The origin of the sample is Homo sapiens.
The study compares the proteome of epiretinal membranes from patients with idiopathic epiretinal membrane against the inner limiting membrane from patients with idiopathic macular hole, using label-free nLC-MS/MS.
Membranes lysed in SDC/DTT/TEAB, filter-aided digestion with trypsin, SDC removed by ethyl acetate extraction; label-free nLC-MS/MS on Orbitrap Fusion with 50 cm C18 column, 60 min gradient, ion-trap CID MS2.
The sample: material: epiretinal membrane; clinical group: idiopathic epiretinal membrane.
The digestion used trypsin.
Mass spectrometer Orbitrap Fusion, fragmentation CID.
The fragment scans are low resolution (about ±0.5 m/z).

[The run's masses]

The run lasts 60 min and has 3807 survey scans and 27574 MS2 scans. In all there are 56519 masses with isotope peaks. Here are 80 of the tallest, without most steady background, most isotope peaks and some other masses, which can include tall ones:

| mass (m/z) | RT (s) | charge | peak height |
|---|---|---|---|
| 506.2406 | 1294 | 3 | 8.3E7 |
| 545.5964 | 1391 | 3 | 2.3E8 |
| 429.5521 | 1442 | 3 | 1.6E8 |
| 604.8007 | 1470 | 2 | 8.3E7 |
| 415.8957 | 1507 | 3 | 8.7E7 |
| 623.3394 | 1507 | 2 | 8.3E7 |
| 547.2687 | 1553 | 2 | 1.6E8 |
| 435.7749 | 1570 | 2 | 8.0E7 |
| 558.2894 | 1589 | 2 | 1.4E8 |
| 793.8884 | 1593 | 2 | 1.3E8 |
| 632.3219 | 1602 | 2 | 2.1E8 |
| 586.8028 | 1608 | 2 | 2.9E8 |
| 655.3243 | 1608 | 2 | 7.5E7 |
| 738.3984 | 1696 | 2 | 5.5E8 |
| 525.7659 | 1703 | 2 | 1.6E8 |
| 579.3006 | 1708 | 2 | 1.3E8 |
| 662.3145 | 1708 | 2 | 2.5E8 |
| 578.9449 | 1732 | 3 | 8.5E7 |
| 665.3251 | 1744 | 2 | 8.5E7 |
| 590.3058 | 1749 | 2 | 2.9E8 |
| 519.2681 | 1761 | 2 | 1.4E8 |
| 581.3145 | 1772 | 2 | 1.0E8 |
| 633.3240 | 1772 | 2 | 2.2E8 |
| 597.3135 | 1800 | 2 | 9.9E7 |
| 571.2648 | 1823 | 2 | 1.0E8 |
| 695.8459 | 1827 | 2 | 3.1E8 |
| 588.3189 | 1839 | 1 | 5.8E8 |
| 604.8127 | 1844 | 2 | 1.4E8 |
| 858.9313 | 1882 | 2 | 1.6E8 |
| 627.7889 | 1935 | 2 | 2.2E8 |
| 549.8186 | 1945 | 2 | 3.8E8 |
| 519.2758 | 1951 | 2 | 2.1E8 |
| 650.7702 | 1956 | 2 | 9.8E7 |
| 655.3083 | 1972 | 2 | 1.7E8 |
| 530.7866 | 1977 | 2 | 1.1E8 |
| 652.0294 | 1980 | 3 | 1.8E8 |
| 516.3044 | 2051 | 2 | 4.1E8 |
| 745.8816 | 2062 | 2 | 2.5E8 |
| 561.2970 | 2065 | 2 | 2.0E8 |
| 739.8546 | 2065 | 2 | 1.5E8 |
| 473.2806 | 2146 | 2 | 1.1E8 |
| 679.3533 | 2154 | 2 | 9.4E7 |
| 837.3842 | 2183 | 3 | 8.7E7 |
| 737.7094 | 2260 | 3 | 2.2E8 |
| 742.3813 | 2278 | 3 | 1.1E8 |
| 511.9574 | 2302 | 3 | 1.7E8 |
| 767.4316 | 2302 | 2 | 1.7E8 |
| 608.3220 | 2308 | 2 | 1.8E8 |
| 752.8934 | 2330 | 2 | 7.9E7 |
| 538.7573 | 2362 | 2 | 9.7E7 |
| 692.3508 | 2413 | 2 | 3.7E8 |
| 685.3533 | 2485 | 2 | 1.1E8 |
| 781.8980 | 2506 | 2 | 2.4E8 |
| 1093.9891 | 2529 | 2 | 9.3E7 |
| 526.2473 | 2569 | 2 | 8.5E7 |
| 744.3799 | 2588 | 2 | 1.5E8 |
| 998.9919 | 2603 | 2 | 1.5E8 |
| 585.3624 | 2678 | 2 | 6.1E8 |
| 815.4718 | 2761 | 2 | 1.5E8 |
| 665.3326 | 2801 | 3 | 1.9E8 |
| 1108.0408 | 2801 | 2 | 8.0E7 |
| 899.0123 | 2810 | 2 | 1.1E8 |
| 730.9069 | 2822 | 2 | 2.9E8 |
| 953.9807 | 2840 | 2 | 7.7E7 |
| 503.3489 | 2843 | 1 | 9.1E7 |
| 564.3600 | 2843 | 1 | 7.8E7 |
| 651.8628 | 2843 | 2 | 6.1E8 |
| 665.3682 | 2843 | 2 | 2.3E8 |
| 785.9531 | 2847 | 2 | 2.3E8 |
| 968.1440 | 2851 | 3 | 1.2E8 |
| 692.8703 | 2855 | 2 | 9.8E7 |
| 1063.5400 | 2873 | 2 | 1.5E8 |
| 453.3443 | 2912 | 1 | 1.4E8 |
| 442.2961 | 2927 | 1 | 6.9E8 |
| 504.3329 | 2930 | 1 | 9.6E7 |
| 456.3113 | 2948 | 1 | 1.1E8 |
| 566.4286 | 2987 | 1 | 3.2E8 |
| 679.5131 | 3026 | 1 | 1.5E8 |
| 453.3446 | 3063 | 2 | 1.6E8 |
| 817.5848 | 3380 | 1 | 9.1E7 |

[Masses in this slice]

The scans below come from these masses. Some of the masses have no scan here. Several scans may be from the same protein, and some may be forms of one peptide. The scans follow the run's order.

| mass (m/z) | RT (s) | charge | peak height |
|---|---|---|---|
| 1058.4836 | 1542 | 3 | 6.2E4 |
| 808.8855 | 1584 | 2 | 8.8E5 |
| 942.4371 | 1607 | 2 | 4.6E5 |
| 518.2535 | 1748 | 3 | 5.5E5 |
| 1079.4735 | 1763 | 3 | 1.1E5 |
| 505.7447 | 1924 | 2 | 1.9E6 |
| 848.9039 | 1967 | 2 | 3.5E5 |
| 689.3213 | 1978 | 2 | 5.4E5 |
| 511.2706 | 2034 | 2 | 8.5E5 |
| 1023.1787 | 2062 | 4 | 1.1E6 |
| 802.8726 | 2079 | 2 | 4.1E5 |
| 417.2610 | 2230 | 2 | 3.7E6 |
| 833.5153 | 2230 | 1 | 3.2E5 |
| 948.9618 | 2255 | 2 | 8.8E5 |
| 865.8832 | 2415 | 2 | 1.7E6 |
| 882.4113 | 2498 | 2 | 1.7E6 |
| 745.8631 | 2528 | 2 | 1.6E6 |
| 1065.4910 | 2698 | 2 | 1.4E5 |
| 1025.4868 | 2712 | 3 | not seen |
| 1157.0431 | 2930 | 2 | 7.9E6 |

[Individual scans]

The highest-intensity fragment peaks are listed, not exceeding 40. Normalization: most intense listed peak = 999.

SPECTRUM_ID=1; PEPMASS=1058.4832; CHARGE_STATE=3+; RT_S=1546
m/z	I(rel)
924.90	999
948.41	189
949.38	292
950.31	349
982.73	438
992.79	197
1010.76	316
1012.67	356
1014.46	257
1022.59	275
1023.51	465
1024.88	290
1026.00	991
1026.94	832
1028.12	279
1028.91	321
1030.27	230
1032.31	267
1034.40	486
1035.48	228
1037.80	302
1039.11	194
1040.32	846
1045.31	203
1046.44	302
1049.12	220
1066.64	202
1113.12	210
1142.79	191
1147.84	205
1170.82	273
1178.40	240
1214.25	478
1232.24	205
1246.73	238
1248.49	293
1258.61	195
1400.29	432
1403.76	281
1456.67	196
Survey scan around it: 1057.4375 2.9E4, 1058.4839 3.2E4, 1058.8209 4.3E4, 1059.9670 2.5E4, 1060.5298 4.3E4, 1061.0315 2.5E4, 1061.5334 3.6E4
Candidates:
* LLVSMC[+57.0215]QGNRDENQSINHQMAQEDAQR isolated at M+1	40%
Protein: Annexin A7 (ANXA7, P20073), if the peptide is right
Matched peaks: 948.41 [y(8)], 950.31 [y(16)^2], 1049.12 [b(18)^2], 1113.12 [b(19)^2], 1142.79 [y(19)^2], 1178.40 [b(20)^2], 1214.25 [b(21)^2], 1400.29 [b(24)^2], 1403.76 [b(12)]

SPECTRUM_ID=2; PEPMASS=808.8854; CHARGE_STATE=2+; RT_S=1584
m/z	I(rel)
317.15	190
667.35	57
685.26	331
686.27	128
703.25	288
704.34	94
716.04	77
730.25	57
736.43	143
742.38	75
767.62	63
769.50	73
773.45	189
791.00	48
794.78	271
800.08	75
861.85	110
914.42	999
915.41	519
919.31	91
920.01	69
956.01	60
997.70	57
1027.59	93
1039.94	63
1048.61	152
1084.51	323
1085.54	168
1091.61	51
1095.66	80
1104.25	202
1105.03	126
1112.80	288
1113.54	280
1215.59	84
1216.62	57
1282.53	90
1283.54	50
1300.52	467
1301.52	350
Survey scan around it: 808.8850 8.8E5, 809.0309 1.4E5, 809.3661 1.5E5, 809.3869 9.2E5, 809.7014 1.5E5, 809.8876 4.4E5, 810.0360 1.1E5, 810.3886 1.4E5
Candidates:
* GESGAMGLP[+15.9949]GQEGLP[+15.9949]GK	35%
Protein: Collagen alpha-1(XXII) chain (COL22A1, Q8NFW1), if the peptide is right
Matched peaks: 317.15 [y(3)], 685.26 [b(8)-H2O], 686.27 [b(8)-H2O 13C], 703.25 [b(8)], 704.34 [b(8) 13C], 716.04 [y(15)^2], 800.08 [precursor-H2O^2], 914.42 [y(9)], 915.41 [y(9) 13C], 1027.59 [y(10)], 1084.51 [y(11)], 1085.54 [y(11) 13C], 1215.59 [y(12)], 1216.62 [y(12) 13C], 1282.53 [b(14)-H2O], 1300.52 [b(14)], 1301.52 [b(14) 13C]

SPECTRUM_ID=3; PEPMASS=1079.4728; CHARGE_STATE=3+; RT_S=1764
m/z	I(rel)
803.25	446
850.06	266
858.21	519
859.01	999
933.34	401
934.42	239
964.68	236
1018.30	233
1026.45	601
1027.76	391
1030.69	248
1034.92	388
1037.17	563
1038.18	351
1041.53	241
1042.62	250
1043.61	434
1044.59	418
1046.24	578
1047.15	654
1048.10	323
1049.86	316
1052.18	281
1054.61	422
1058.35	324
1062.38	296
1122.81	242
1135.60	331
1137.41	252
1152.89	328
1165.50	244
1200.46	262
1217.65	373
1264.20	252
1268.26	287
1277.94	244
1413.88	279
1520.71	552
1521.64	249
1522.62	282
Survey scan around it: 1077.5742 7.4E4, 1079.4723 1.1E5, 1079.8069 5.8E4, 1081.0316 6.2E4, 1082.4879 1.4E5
Candidates:
* KVYELSNVQEDSQPMC[+57.0215]YSN[+0.9840]C[+57.0215]PDGQSTAK	15%
* KVYELSNVQEDSQPMC[+57.0215]YSNC[+57.0215]PDGQSTAK isolated at M+1	15%
* KVYELSN[+0.9840]VQEDSQPMC[+57.0215]YSNC[+57.0215]PDGQSTAK	10%
Protein: Intercellular adhesion molecule 1 (ICAM1, P05362), if the peptide is right
Matched peaks (first sequence): 803.25 [y(8)], 859.01 [y(15)^2], 933.34 [b(8)], 934.42 [b(8) 13C], 1137.41 [b(19)^2], 1152.89 [y(20)^2], 1165.50 [y(11)], 1217.65 [b(20)^2], 1520.71 [b(13)], 1521.64 [b(13) 13C]

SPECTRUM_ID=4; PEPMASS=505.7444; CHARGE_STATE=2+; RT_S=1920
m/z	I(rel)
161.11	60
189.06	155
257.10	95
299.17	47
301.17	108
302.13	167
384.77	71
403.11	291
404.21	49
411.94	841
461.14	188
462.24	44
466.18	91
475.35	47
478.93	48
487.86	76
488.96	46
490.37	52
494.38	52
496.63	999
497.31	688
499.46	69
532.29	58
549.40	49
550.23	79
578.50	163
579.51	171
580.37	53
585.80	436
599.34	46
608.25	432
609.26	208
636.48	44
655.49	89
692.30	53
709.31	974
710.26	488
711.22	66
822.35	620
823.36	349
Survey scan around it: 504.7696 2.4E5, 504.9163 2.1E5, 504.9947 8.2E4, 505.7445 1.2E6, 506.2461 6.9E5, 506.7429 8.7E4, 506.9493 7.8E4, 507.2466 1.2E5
Candidates:
* GMLTFC[+57.0215]GPK	99%
Protein: Alpha-crystallin A chain (CRYAA, P02489)
Matched peaks: 161.11 [a(2)], 189.06 [b(2)], 301.17 [y(3)], 302.13 [b(3)], 403.11 [b(4)], 404.21 [b(4) 13C], 411.94 [y(7)^2], 461.14 [y(4)], 462.24 [y(4) 13C], 496.63 [precursor-H2O^2], 532.29 [b(5)-H2O], 550.23 [b(5)], 608.25 [y(5)], 609.26 [y(5) 13C], 709.31 [y(6)], 822.35 [y(7)], 823.36 [y(7) 13C]

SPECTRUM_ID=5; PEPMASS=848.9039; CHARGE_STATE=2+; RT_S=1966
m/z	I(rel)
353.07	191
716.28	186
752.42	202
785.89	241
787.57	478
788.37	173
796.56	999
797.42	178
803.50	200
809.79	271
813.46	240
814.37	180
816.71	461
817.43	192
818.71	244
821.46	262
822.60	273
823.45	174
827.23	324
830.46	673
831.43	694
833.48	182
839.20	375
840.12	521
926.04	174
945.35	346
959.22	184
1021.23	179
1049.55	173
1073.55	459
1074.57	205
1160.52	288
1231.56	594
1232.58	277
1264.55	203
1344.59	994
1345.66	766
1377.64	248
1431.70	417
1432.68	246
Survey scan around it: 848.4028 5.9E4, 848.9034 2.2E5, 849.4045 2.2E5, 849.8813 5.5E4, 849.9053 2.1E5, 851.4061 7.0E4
Candidates:
* YRLPSNVDQSALSC[+57.0215]S	99%
Protein: Alpha-crystallin A chain (CRYAA, P02489)
Matched peaks: 353.07 [y(3)], 752.42 [y(7)], 796.56 [b(14)^2], 813.46 [b(7)-NH3], 830.46 [b(7)], 840.12 [precursor-H2O^2], 945.35 [b(8)], 1073.55 [b(9)], 1074.57 [b(9) 13C], 1160.52 [b(10)], 1231.56 [b(11)], 1232.58 [b(11) 13C], 1264.55 [y(12)], 1344.59 [b(12)], 1345.66 [b(12) 13C], 1377.64 [y(13)], 1431.70 [b(13)], 1432.68 [b(13) 13C]

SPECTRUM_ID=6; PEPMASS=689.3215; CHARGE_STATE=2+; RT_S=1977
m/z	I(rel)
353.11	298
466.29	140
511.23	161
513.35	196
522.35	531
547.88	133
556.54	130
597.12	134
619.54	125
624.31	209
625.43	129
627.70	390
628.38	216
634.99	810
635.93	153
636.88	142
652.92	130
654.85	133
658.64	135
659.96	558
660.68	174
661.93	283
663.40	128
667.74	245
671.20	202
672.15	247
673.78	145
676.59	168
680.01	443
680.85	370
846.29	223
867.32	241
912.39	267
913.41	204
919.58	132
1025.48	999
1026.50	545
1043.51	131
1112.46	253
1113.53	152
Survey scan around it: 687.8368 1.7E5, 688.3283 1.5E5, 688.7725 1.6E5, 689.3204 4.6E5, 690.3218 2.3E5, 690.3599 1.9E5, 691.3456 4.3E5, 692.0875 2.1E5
Compared with scan 5, this peptide measures about 319.16 Da lighter. The peaks in common include scan 5's y(3). Shifted by that mass: scan 5's b(7) to 511.23 (b(5) here), b(11) to 912.39 (b(9) here), b(12) to 1025.48 (b(10) here), b(13) to 1112.46 (b(11) here).
Candidates:
* LPSNVDQSALSC[+57.0215]S	85%
Protein: Alpha-crystallin A chain (CRYAA, P02489)
Matched peaks: 353.11 [y(3)], 466.29 [y(4)], 511.23 [b(5)], 624.31 [y(6)], 680.01 [precursor-H2O^2], 867.32 [y(8)], 912.39 [b(9)], 1025.48 [b(10)], 1026.50 [b(10) 13C], 1112.46 [b(11)], 1113.53 [b(11) 13C]

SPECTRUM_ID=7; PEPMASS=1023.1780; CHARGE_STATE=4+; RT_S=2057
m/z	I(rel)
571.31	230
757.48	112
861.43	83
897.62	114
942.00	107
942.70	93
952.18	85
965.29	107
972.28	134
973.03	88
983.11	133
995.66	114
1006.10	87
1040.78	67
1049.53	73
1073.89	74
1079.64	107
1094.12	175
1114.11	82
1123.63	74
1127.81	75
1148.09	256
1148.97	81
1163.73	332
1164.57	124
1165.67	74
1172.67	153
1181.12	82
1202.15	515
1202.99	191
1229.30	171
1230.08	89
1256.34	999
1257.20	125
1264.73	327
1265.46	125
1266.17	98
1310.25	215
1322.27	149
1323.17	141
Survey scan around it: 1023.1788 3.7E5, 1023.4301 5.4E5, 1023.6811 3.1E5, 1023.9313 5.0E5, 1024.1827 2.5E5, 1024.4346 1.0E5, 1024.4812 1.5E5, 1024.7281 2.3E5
Candidates: none found

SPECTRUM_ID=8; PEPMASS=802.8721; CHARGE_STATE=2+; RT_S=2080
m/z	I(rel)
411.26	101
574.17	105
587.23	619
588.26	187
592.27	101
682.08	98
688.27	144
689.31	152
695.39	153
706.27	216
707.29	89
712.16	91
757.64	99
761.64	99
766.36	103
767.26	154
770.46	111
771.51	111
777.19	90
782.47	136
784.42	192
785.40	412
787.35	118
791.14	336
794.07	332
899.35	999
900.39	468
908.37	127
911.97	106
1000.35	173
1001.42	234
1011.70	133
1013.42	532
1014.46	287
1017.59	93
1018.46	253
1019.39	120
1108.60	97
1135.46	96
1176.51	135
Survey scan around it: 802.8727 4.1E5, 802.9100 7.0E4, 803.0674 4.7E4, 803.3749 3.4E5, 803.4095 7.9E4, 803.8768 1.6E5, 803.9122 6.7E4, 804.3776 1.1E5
Candidates:
* ELDAYNPNTPEWR	99%
Protein: VPS10 domain-containing receptor SorCS2 (SORCS2, Q96PQ0)
Matched peaks: 574.17 [b(5)-H2O], 587.23 [y(4)], 588.26 [y(4) 13C], 592.27 [b(5)], 688.27 [y(5)], 689.31 [b(6)-NH3], 706.27 [b(6)], 707.29 [b(6) 13C], 794.07 [precursor-H2O^2], 899.35 [y(7)], 900.39 [y(7) 13C], 1000.35 [b(9)-H2O], 1001.42 [b(9)-NH3], 1013.42 [y(8)], 1014.46 [y(8) 13C], 1018.46 [b(9)], 1019.39 [b(9) 13C], 1176.51 [y(9)]

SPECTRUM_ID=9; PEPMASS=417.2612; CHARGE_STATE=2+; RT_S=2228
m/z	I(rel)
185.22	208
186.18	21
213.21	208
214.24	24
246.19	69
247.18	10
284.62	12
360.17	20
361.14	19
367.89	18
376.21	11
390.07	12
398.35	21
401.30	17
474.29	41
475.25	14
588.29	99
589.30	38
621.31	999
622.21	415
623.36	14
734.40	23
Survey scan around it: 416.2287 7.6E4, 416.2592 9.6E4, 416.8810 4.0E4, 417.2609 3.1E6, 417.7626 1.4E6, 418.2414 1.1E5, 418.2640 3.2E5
Candidates:
* VIFLDVK	99%
Protein: Alpha-crystallin A chain (CRYAA, P02489)
Matched peaks: 185.22 [a(2)], 213.21 [b(2)], 246.19 [y(2)], 360.17 [b(3)], 474.29 [y(4)], 475.25 [y(4) 13C], 588.29 [b(5)], 589.30 [b(5) 13C], 621.31 [y(5)], 622.21 [y(5) 13C], 734.40 [y(6)]

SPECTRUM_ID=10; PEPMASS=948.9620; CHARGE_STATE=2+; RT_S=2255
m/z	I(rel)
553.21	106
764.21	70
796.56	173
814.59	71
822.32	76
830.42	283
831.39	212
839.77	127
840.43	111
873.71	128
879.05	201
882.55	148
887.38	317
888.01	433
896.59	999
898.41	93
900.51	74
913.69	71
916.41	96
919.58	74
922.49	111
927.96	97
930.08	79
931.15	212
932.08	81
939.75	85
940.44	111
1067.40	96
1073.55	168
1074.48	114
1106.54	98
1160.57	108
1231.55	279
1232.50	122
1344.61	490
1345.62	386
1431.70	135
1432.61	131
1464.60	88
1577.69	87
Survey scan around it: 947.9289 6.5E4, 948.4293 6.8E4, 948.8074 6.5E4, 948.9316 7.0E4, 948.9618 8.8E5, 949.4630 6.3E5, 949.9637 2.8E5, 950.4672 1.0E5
Compared with scan 5, the neutral mass is about 200.12 Da heavier. The peaks in common include that scan's b(7), b(9), b(10), b(11), b(12), b(13) and b(14)^2. Moved by the same mass: scan 5's y(3) to 553.21 (y(5) here), y(12) to 1464.60 (y(14) here), y(13) to 1577.69 (y(15) here).
Candidates:
* YRLPSNVDQSALSC[+57.0215]SLS	99%
Protein: Alpha-crystallin A chain (CRYAA, P02489)
Matched peaks: 553.21 [y(5)], 796.56 [b(14)^2], 830.42 [b(7)], 887.38 [b(16)-H2O^2], 896.59 [b(16)^2], 939.75 [precursor-H2O^2], 1067.40 [y(10)], 1073.55 [b(9)], 1074.48 [b(9) 13C], 1160.57 [b(10)], 1231.55 [b(11)], 1232.50 [b(11) 13C], 1344.61 [b(12)], 1345.62 [b(12) 13C], 1431.70 [b(13)], 1432.61 [b(13) 13C], 1464.60 [y(14)], 1577.69 [y(15)]

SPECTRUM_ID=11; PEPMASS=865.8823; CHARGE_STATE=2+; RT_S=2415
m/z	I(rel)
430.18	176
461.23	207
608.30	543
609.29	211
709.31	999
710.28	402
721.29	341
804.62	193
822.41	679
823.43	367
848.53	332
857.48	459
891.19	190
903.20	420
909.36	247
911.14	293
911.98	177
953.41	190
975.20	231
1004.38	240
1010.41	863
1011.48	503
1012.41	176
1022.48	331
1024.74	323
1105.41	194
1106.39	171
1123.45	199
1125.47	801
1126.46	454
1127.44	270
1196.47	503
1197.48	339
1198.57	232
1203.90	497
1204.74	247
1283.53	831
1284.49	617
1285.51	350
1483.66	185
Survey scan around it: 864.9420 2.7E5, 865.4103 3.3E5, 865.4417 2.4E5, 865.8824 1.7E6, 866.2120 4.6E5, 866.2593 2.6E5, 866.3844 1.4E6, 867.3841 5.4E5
Against scan 4, the neutral mass is about 720.28 Da heavier. Shared peaks include that scan's y(4), y(5), y(6) and y(7). Shifted by that mass: that scan's b(2) to 909.36 (b(9) here), b(3) to 1022.48 (b(10) here), b(4) to 1123.45 (b(11) here).
Candidates:
* SC[+57.0215]SLSADGMLTFC[+57.0215]GPK	99%
Protein: Alpha-crystallin A chain (CRYAA, P02489)
Matched peaks: 430.18 [b(4)-H2O], 461.23 [y(4)], 608.30 [y(5)], 609.29 [y(5) 13C], 709.31 [y(6)], 710.28 [y(6) 13C], 721.29 [b(7)], 822.41 [y(7)], 823.43 [y(7) 13C], 891.19 [b(9)-H2O], 909.36 [b(9)], 953.41 [y(8)], 1004.38 [b(10)-H2O], 1010.41 [y(9)], 1011.48 [y(9) 13C], 1022.48 [b(10)], 1105.41 [b(11)-H2O], 1106.39 [b(11)-H2O 13C], 1123.45 [b(11)], 1125.47 [y(10)], 1126.46 [y(10) 13C], 1196.47 [y(11)], 1197.48 [y(11) 13C], 1283.53 [y(12)], 1284.49 [y(12) 13C], 1483.66 [y(14)]

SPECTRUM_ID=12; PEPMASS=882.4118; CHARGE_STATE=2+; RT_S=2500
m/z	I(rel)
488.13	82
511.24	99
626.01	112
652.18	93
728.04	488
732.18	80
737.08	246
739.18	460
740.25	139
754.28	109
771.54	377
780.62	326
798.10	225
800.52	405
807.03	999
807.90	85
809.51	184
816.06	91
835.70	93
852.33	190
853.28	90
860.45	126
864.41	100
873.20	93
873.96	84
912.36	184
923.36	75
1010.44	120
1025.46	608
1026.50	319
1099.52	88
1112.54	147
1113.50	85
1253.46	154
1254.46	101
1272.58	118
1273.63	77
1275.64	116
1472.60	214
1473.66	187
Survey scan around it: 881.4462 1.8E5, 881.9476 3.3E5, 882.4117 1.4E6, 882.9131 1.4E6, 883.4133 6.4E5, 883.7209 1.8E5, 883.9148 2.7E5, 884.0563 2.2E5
Against scan 6, the neutral mass is about 386.18 Da heavier. Shared peaks include scan 6's b(5), b(9), b(10) and b(11). Shifted by that mass: that scan's y(3) to 739.18 (y(7) here), y(4) to 852.33 (y(8) here), y(6) to 1010.44 (y(10) here), y(8) to 1253.46 (y(12) here).
Candidates:
* LPSNVDQSALSC[+57.0215]SLSAD	99%
Protein: Alpha-crystallin A chain (CRYAA, P02489)
Matched peaks: 511.24 [b(5)], 652.18 [y(6)], 739.18 [y(7)], 740.25 [y(7) 13C], 754.28 [b(7)], 852.33 [y(8)], 853.28 [y(8) 13C], 873.20 [precursor-H2O^2], 912.36 [b(9)], 923.36 [y(9)], 1010.44 [y(10)], 1025.46 [b(10)], 1026.50 [b(10) 13C], 1112.54 [b(11)], 1113.50 [b(11) 13C], 1253.46 [y(12)], 1254.46 [y(12) 13C], 1272.58 [b(12)], 1273.63 [b(12) 13C], 1472.60 [b(14)], 1473.66 [b(14) 13C]

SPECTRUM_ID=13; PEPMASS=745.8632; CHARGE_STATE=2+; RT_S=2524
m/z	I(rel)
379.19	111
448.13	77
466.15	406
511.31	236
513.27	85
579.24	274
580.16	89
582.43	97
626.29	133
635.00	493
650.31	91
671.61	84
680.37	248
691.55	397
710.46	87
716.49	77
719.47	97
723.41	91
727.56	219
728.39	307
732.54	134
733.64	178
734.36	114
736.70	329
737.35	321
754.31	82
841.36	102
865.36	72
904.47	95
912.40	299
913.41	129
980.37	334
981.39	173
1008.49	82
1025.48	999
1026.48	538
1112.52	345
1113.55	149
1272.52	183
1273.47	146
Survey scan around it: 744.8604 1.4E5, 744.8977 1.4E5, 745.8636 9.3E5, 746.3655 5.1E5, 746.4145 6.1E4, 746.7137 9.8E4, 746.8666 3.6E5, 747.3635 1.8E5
Compared with scan 6, the neutral mass is about 113.08 Da heavier. The peaks in common include scan 6's b(5), b(9), b(10) and b(11). Shifted by that mass: scan 6's y(3) to 466.15 (y(4) here), y(4) to 579.24 (y(5) here), y(6) to 737.35 (y(7) here), y(8) to 980.37 (y(9) here).
Candidates:
* LPSNVDQSALSC[+57.0215]SL	99%
Protein: Alpha-crystallin A chain (CRYAA, P02489)
Matched peaks: 379.19 [y(3)], 448.13 [y(4)-H2O], 466.15 [y(4)], 511.31 [b(5)], 579.24 [y(5)], 580.16 [y(5) 13C], 626.29 [b(6)], 650.31 [y(6)], 736.70 [precursor-H2O^2], 737.35 [y(7)], 754.31 [b(7)], 841.36 [b(8)], 865.36 [y(8)], 912.40 [b(9)], 913.41 [b(9) 13C], 980.37 [y(9)], 981.39 [y(9) 13C], 1008.49 [b(10)-NH3], 1025.48 [b(10)], 1026.48 [b(10) 13C], 1112.52 [b(11)], 1113.55 [b(11) 13C], 1272.52 [b(12)], 1273.47 [b(12) 13C]

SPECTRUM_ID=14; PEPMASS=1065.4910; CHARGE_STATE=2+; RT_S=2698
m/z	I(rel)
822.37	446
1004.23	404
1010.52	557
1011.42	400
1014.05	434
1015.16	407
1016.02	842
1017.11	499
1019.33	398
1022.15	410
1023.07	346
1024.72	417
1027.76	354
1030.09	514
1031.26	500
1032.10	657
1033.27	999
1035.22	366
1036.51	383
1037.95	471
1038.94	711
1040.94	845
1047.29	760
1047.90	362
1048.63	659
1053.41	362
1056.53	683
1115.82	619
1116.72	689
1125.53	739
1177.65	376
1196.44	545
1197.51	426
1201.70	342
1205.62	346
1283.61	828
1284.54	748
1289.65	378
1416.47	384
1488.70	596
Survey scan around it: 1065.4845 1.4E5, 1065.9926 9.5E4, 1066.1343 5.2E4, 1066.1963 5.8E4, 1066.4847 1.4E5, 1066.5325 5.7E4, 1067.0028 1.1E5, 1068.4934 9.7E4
Against scan 11, the neutral mass is about 399.22 Da heavier. Recurring here: that scan's y(9), y(10), y(11) and y(12).
Candidates:
* QSALSC[+57.0215]SLSADGMLTFC[+57.0215]GPK	80%
Protein: Alpha-crystallin A chain (CRYAA, P02489), if the peptide is right
Matched peaks: 822.37 [y(7) or y(15)^2], 1010.52 [y(9)], 1011.42 [y(9) 13C], 1056.53 [precursor-H2O^2], 1125.53 [y(10)], 1196.44 [y(11)], 1197.51 [y(11) 13C], 1283.61 [y(12)], 1284.54 [y(12) 13C]

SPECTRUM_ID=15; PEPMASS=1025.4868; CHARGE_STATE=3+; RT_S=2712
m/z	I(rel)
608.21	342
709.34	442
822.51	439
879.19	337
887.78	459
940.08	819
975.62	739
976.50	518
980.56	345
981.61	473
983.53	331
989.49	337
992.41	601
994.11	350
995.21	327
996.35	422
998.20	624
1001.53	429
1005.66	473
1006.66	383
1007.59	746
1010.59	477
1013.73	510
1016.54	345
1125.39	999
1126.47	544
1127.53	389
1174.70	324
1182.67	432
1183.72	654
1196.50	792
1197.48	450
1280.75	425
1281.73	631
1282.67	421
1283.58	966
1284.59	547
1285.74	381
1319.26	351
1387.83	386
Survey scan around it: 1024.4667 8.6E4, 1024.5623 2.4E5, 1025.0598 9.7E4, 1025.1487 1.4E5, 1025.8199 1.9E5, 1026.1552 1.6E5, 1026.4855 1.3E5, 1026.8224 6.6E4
Against scan 11, the neutral mass is about 1343.69 Da heavier. Recurring here: scan 11's y(5), y(6), y(9), y(10), y(11) and y(12).
Candidates:
* YRLPSNVDQSALSC[+57.0215]SLSADGMLTFC[+57.0215]GPK	90%
Protein: Alpha-crystallin A chain (CRYAA, P02489)
Matched peaks: 608.21 [y(5)], 709.34 [y(6)], 822.51 [y(7) or y(15)^2], 940.08 [b(17)^2], 975.62 [b(18)^2], 1001.53 [y(19)^2], 1010.59 [y(9)], 1125.39 [y(10)], 1126.47 [y(10) 13C], 1183.72 [b(22)^2], 1196.50 [y(11)], 1197.48 [y(11) 13C], 1283.58 [y(12)], 1284.59 [y(12) 13C], 1387.83 [b(25)^2]

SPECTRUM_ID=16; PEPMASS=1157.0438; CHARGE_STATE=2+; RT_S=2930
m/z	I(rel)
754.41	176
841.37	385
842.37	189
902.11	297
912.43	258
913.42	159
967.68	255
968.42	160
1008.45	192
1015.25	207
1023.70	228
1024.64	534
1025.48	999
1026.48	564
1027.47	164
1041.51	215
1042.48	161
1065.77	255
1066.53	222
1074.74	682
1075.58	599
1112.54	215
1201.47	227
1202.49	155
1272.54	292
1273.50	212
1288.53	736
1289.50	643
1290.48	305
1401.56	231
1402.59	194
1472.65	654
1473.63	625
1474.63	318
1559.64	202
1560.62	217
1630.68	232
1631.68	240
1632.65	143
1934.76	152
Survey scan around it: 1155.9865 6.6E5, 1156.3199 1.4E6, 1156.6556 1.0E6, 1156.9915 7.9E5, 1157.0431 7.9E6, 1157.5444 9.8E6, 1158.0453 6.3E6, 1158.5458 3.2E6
Against scan 12, the neutral mass is about 549.26 Da heavier. Shared peaks include scan 12's b(9), b(10), b(11) and b(12). Moved by the same mass: that scan's y(6) to 1201.47 (y(11) here), y(7) to 1288.53 (y(12) here), y(8) to 1401.56 (y(13) here), y(9) to 1472.65 (y(14) here), y(10) to 1559.64 (y(15) here).
Candidates:
* LPSNVDQSALSC[+57.0215]SLSADGMLTF	90%
Protein: Alpha-crystallin A chain (CRYAA, P02489)
Matched peaks: 754.41 [b(7) or y(7)], 841.37 [y(8) or b(8)], 912.43 [b(9)], 913.42 [b(9) 13C], 1008.45 [b(10)-NH3], 1025.48 [b(10)], 1026.48 [b(10) 13C], 1041.51 [y(10)], 1042.48 [y(10) 13C], 1112.54 [b(11)], 1201.47 [y(11)], 1202.49 [y(11) 13C], 1272.54 [b(12)], 1273.50 [b(12) 13C], 1288.53 [y(12)], 1289.50 [y(12) 13C], 1401.56 [y(13)], 1402.59 [y(13) 13C], 1472.65 [y(14)], 1473.63 [y(14) 13C], 1559.64 [y(15)], 1560.62 [y(15) 13C], 1630.68 [b(16)], 1631.68 [b(16) 13C]

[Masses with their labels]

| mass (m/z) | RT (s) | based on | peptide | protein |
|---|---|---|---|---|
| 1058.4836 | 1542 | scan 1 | LLVSMC[+57.0215]QGNRDENQSINHQMAQEDAQR isolated at M+1 (only a guess) | ANXA7, if the peptide is right |
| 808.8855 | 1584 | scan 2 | GESGAMGLP[+15.9949]GQEGLP[+15.9949]GK (only a guess) | COL22A1, if the peptide is right |
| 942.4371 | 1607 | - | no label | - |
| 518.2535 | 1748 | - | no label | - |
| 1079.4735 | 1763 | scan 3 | KVYELSNVQEDSQPMC[+57.0215]YSN[+0.9840]C[+57.0215]PDGQSTAK (only a guess) | ICAM1, if the peptide is right |
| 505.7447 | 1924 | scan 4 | GMLTFC[+57.0215]GPK | CRYAA |
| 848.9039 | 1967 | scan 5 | YRLPSNVDQSALSC[+57.0215]S | CRYAA |
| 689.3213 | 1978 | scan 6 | LPSNVDQSALSC[+57.0215]S | CRYAA |
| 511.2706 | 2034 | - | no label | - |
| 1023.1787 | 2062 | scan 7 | no label | - |
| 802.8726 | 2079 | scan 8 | ELDAYNPNTPEWR | SORCS2 |
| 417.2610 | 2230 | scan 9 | VIFLDVK | CRYAA |
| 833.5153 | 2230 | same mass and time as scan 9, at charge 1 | VIFLDVK | CRYAA |
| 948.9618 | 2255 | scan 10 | YRLPSNVDQSALSC[+57.0215]SLS | CRYAA |
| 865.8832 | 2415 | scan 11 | SC[+57.0215]SLSADGMLTFC[+57.0215]GPK | CRYAA |
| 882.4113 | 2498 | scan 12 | LPSNVDQSALSC[+57.0215]SLSAD | CRYAA |
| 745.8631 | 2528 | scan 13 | LPSNVDQSALSC[+57.0215]SL | CRYAA |
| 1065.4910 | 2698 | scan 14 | QSALSC[+57.0215]SLSADGMLTFC[+57.0215]GPK (uncertain) | CRYAA, if the peptide is right |
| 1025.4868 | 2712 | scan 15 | YRLPSNVDQSALSC[+57.0215]SLSADGMLTFC[+57.0215]GPK | CRYAA |
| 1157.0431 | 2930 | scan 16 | LPSNVDQSALSC[+57.0215]SLSADGMLTF | CRYAA |

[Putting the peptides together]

- Scans 4, 5, 6, 9, 10, 11, 12, 13, 15 and 16: 10 peptides of Alpha-crystallin A chain (CRYAA, P02489). These scans cover residues 72-78 and 118-145 of its 173 residues. Scan 14 may belong here too.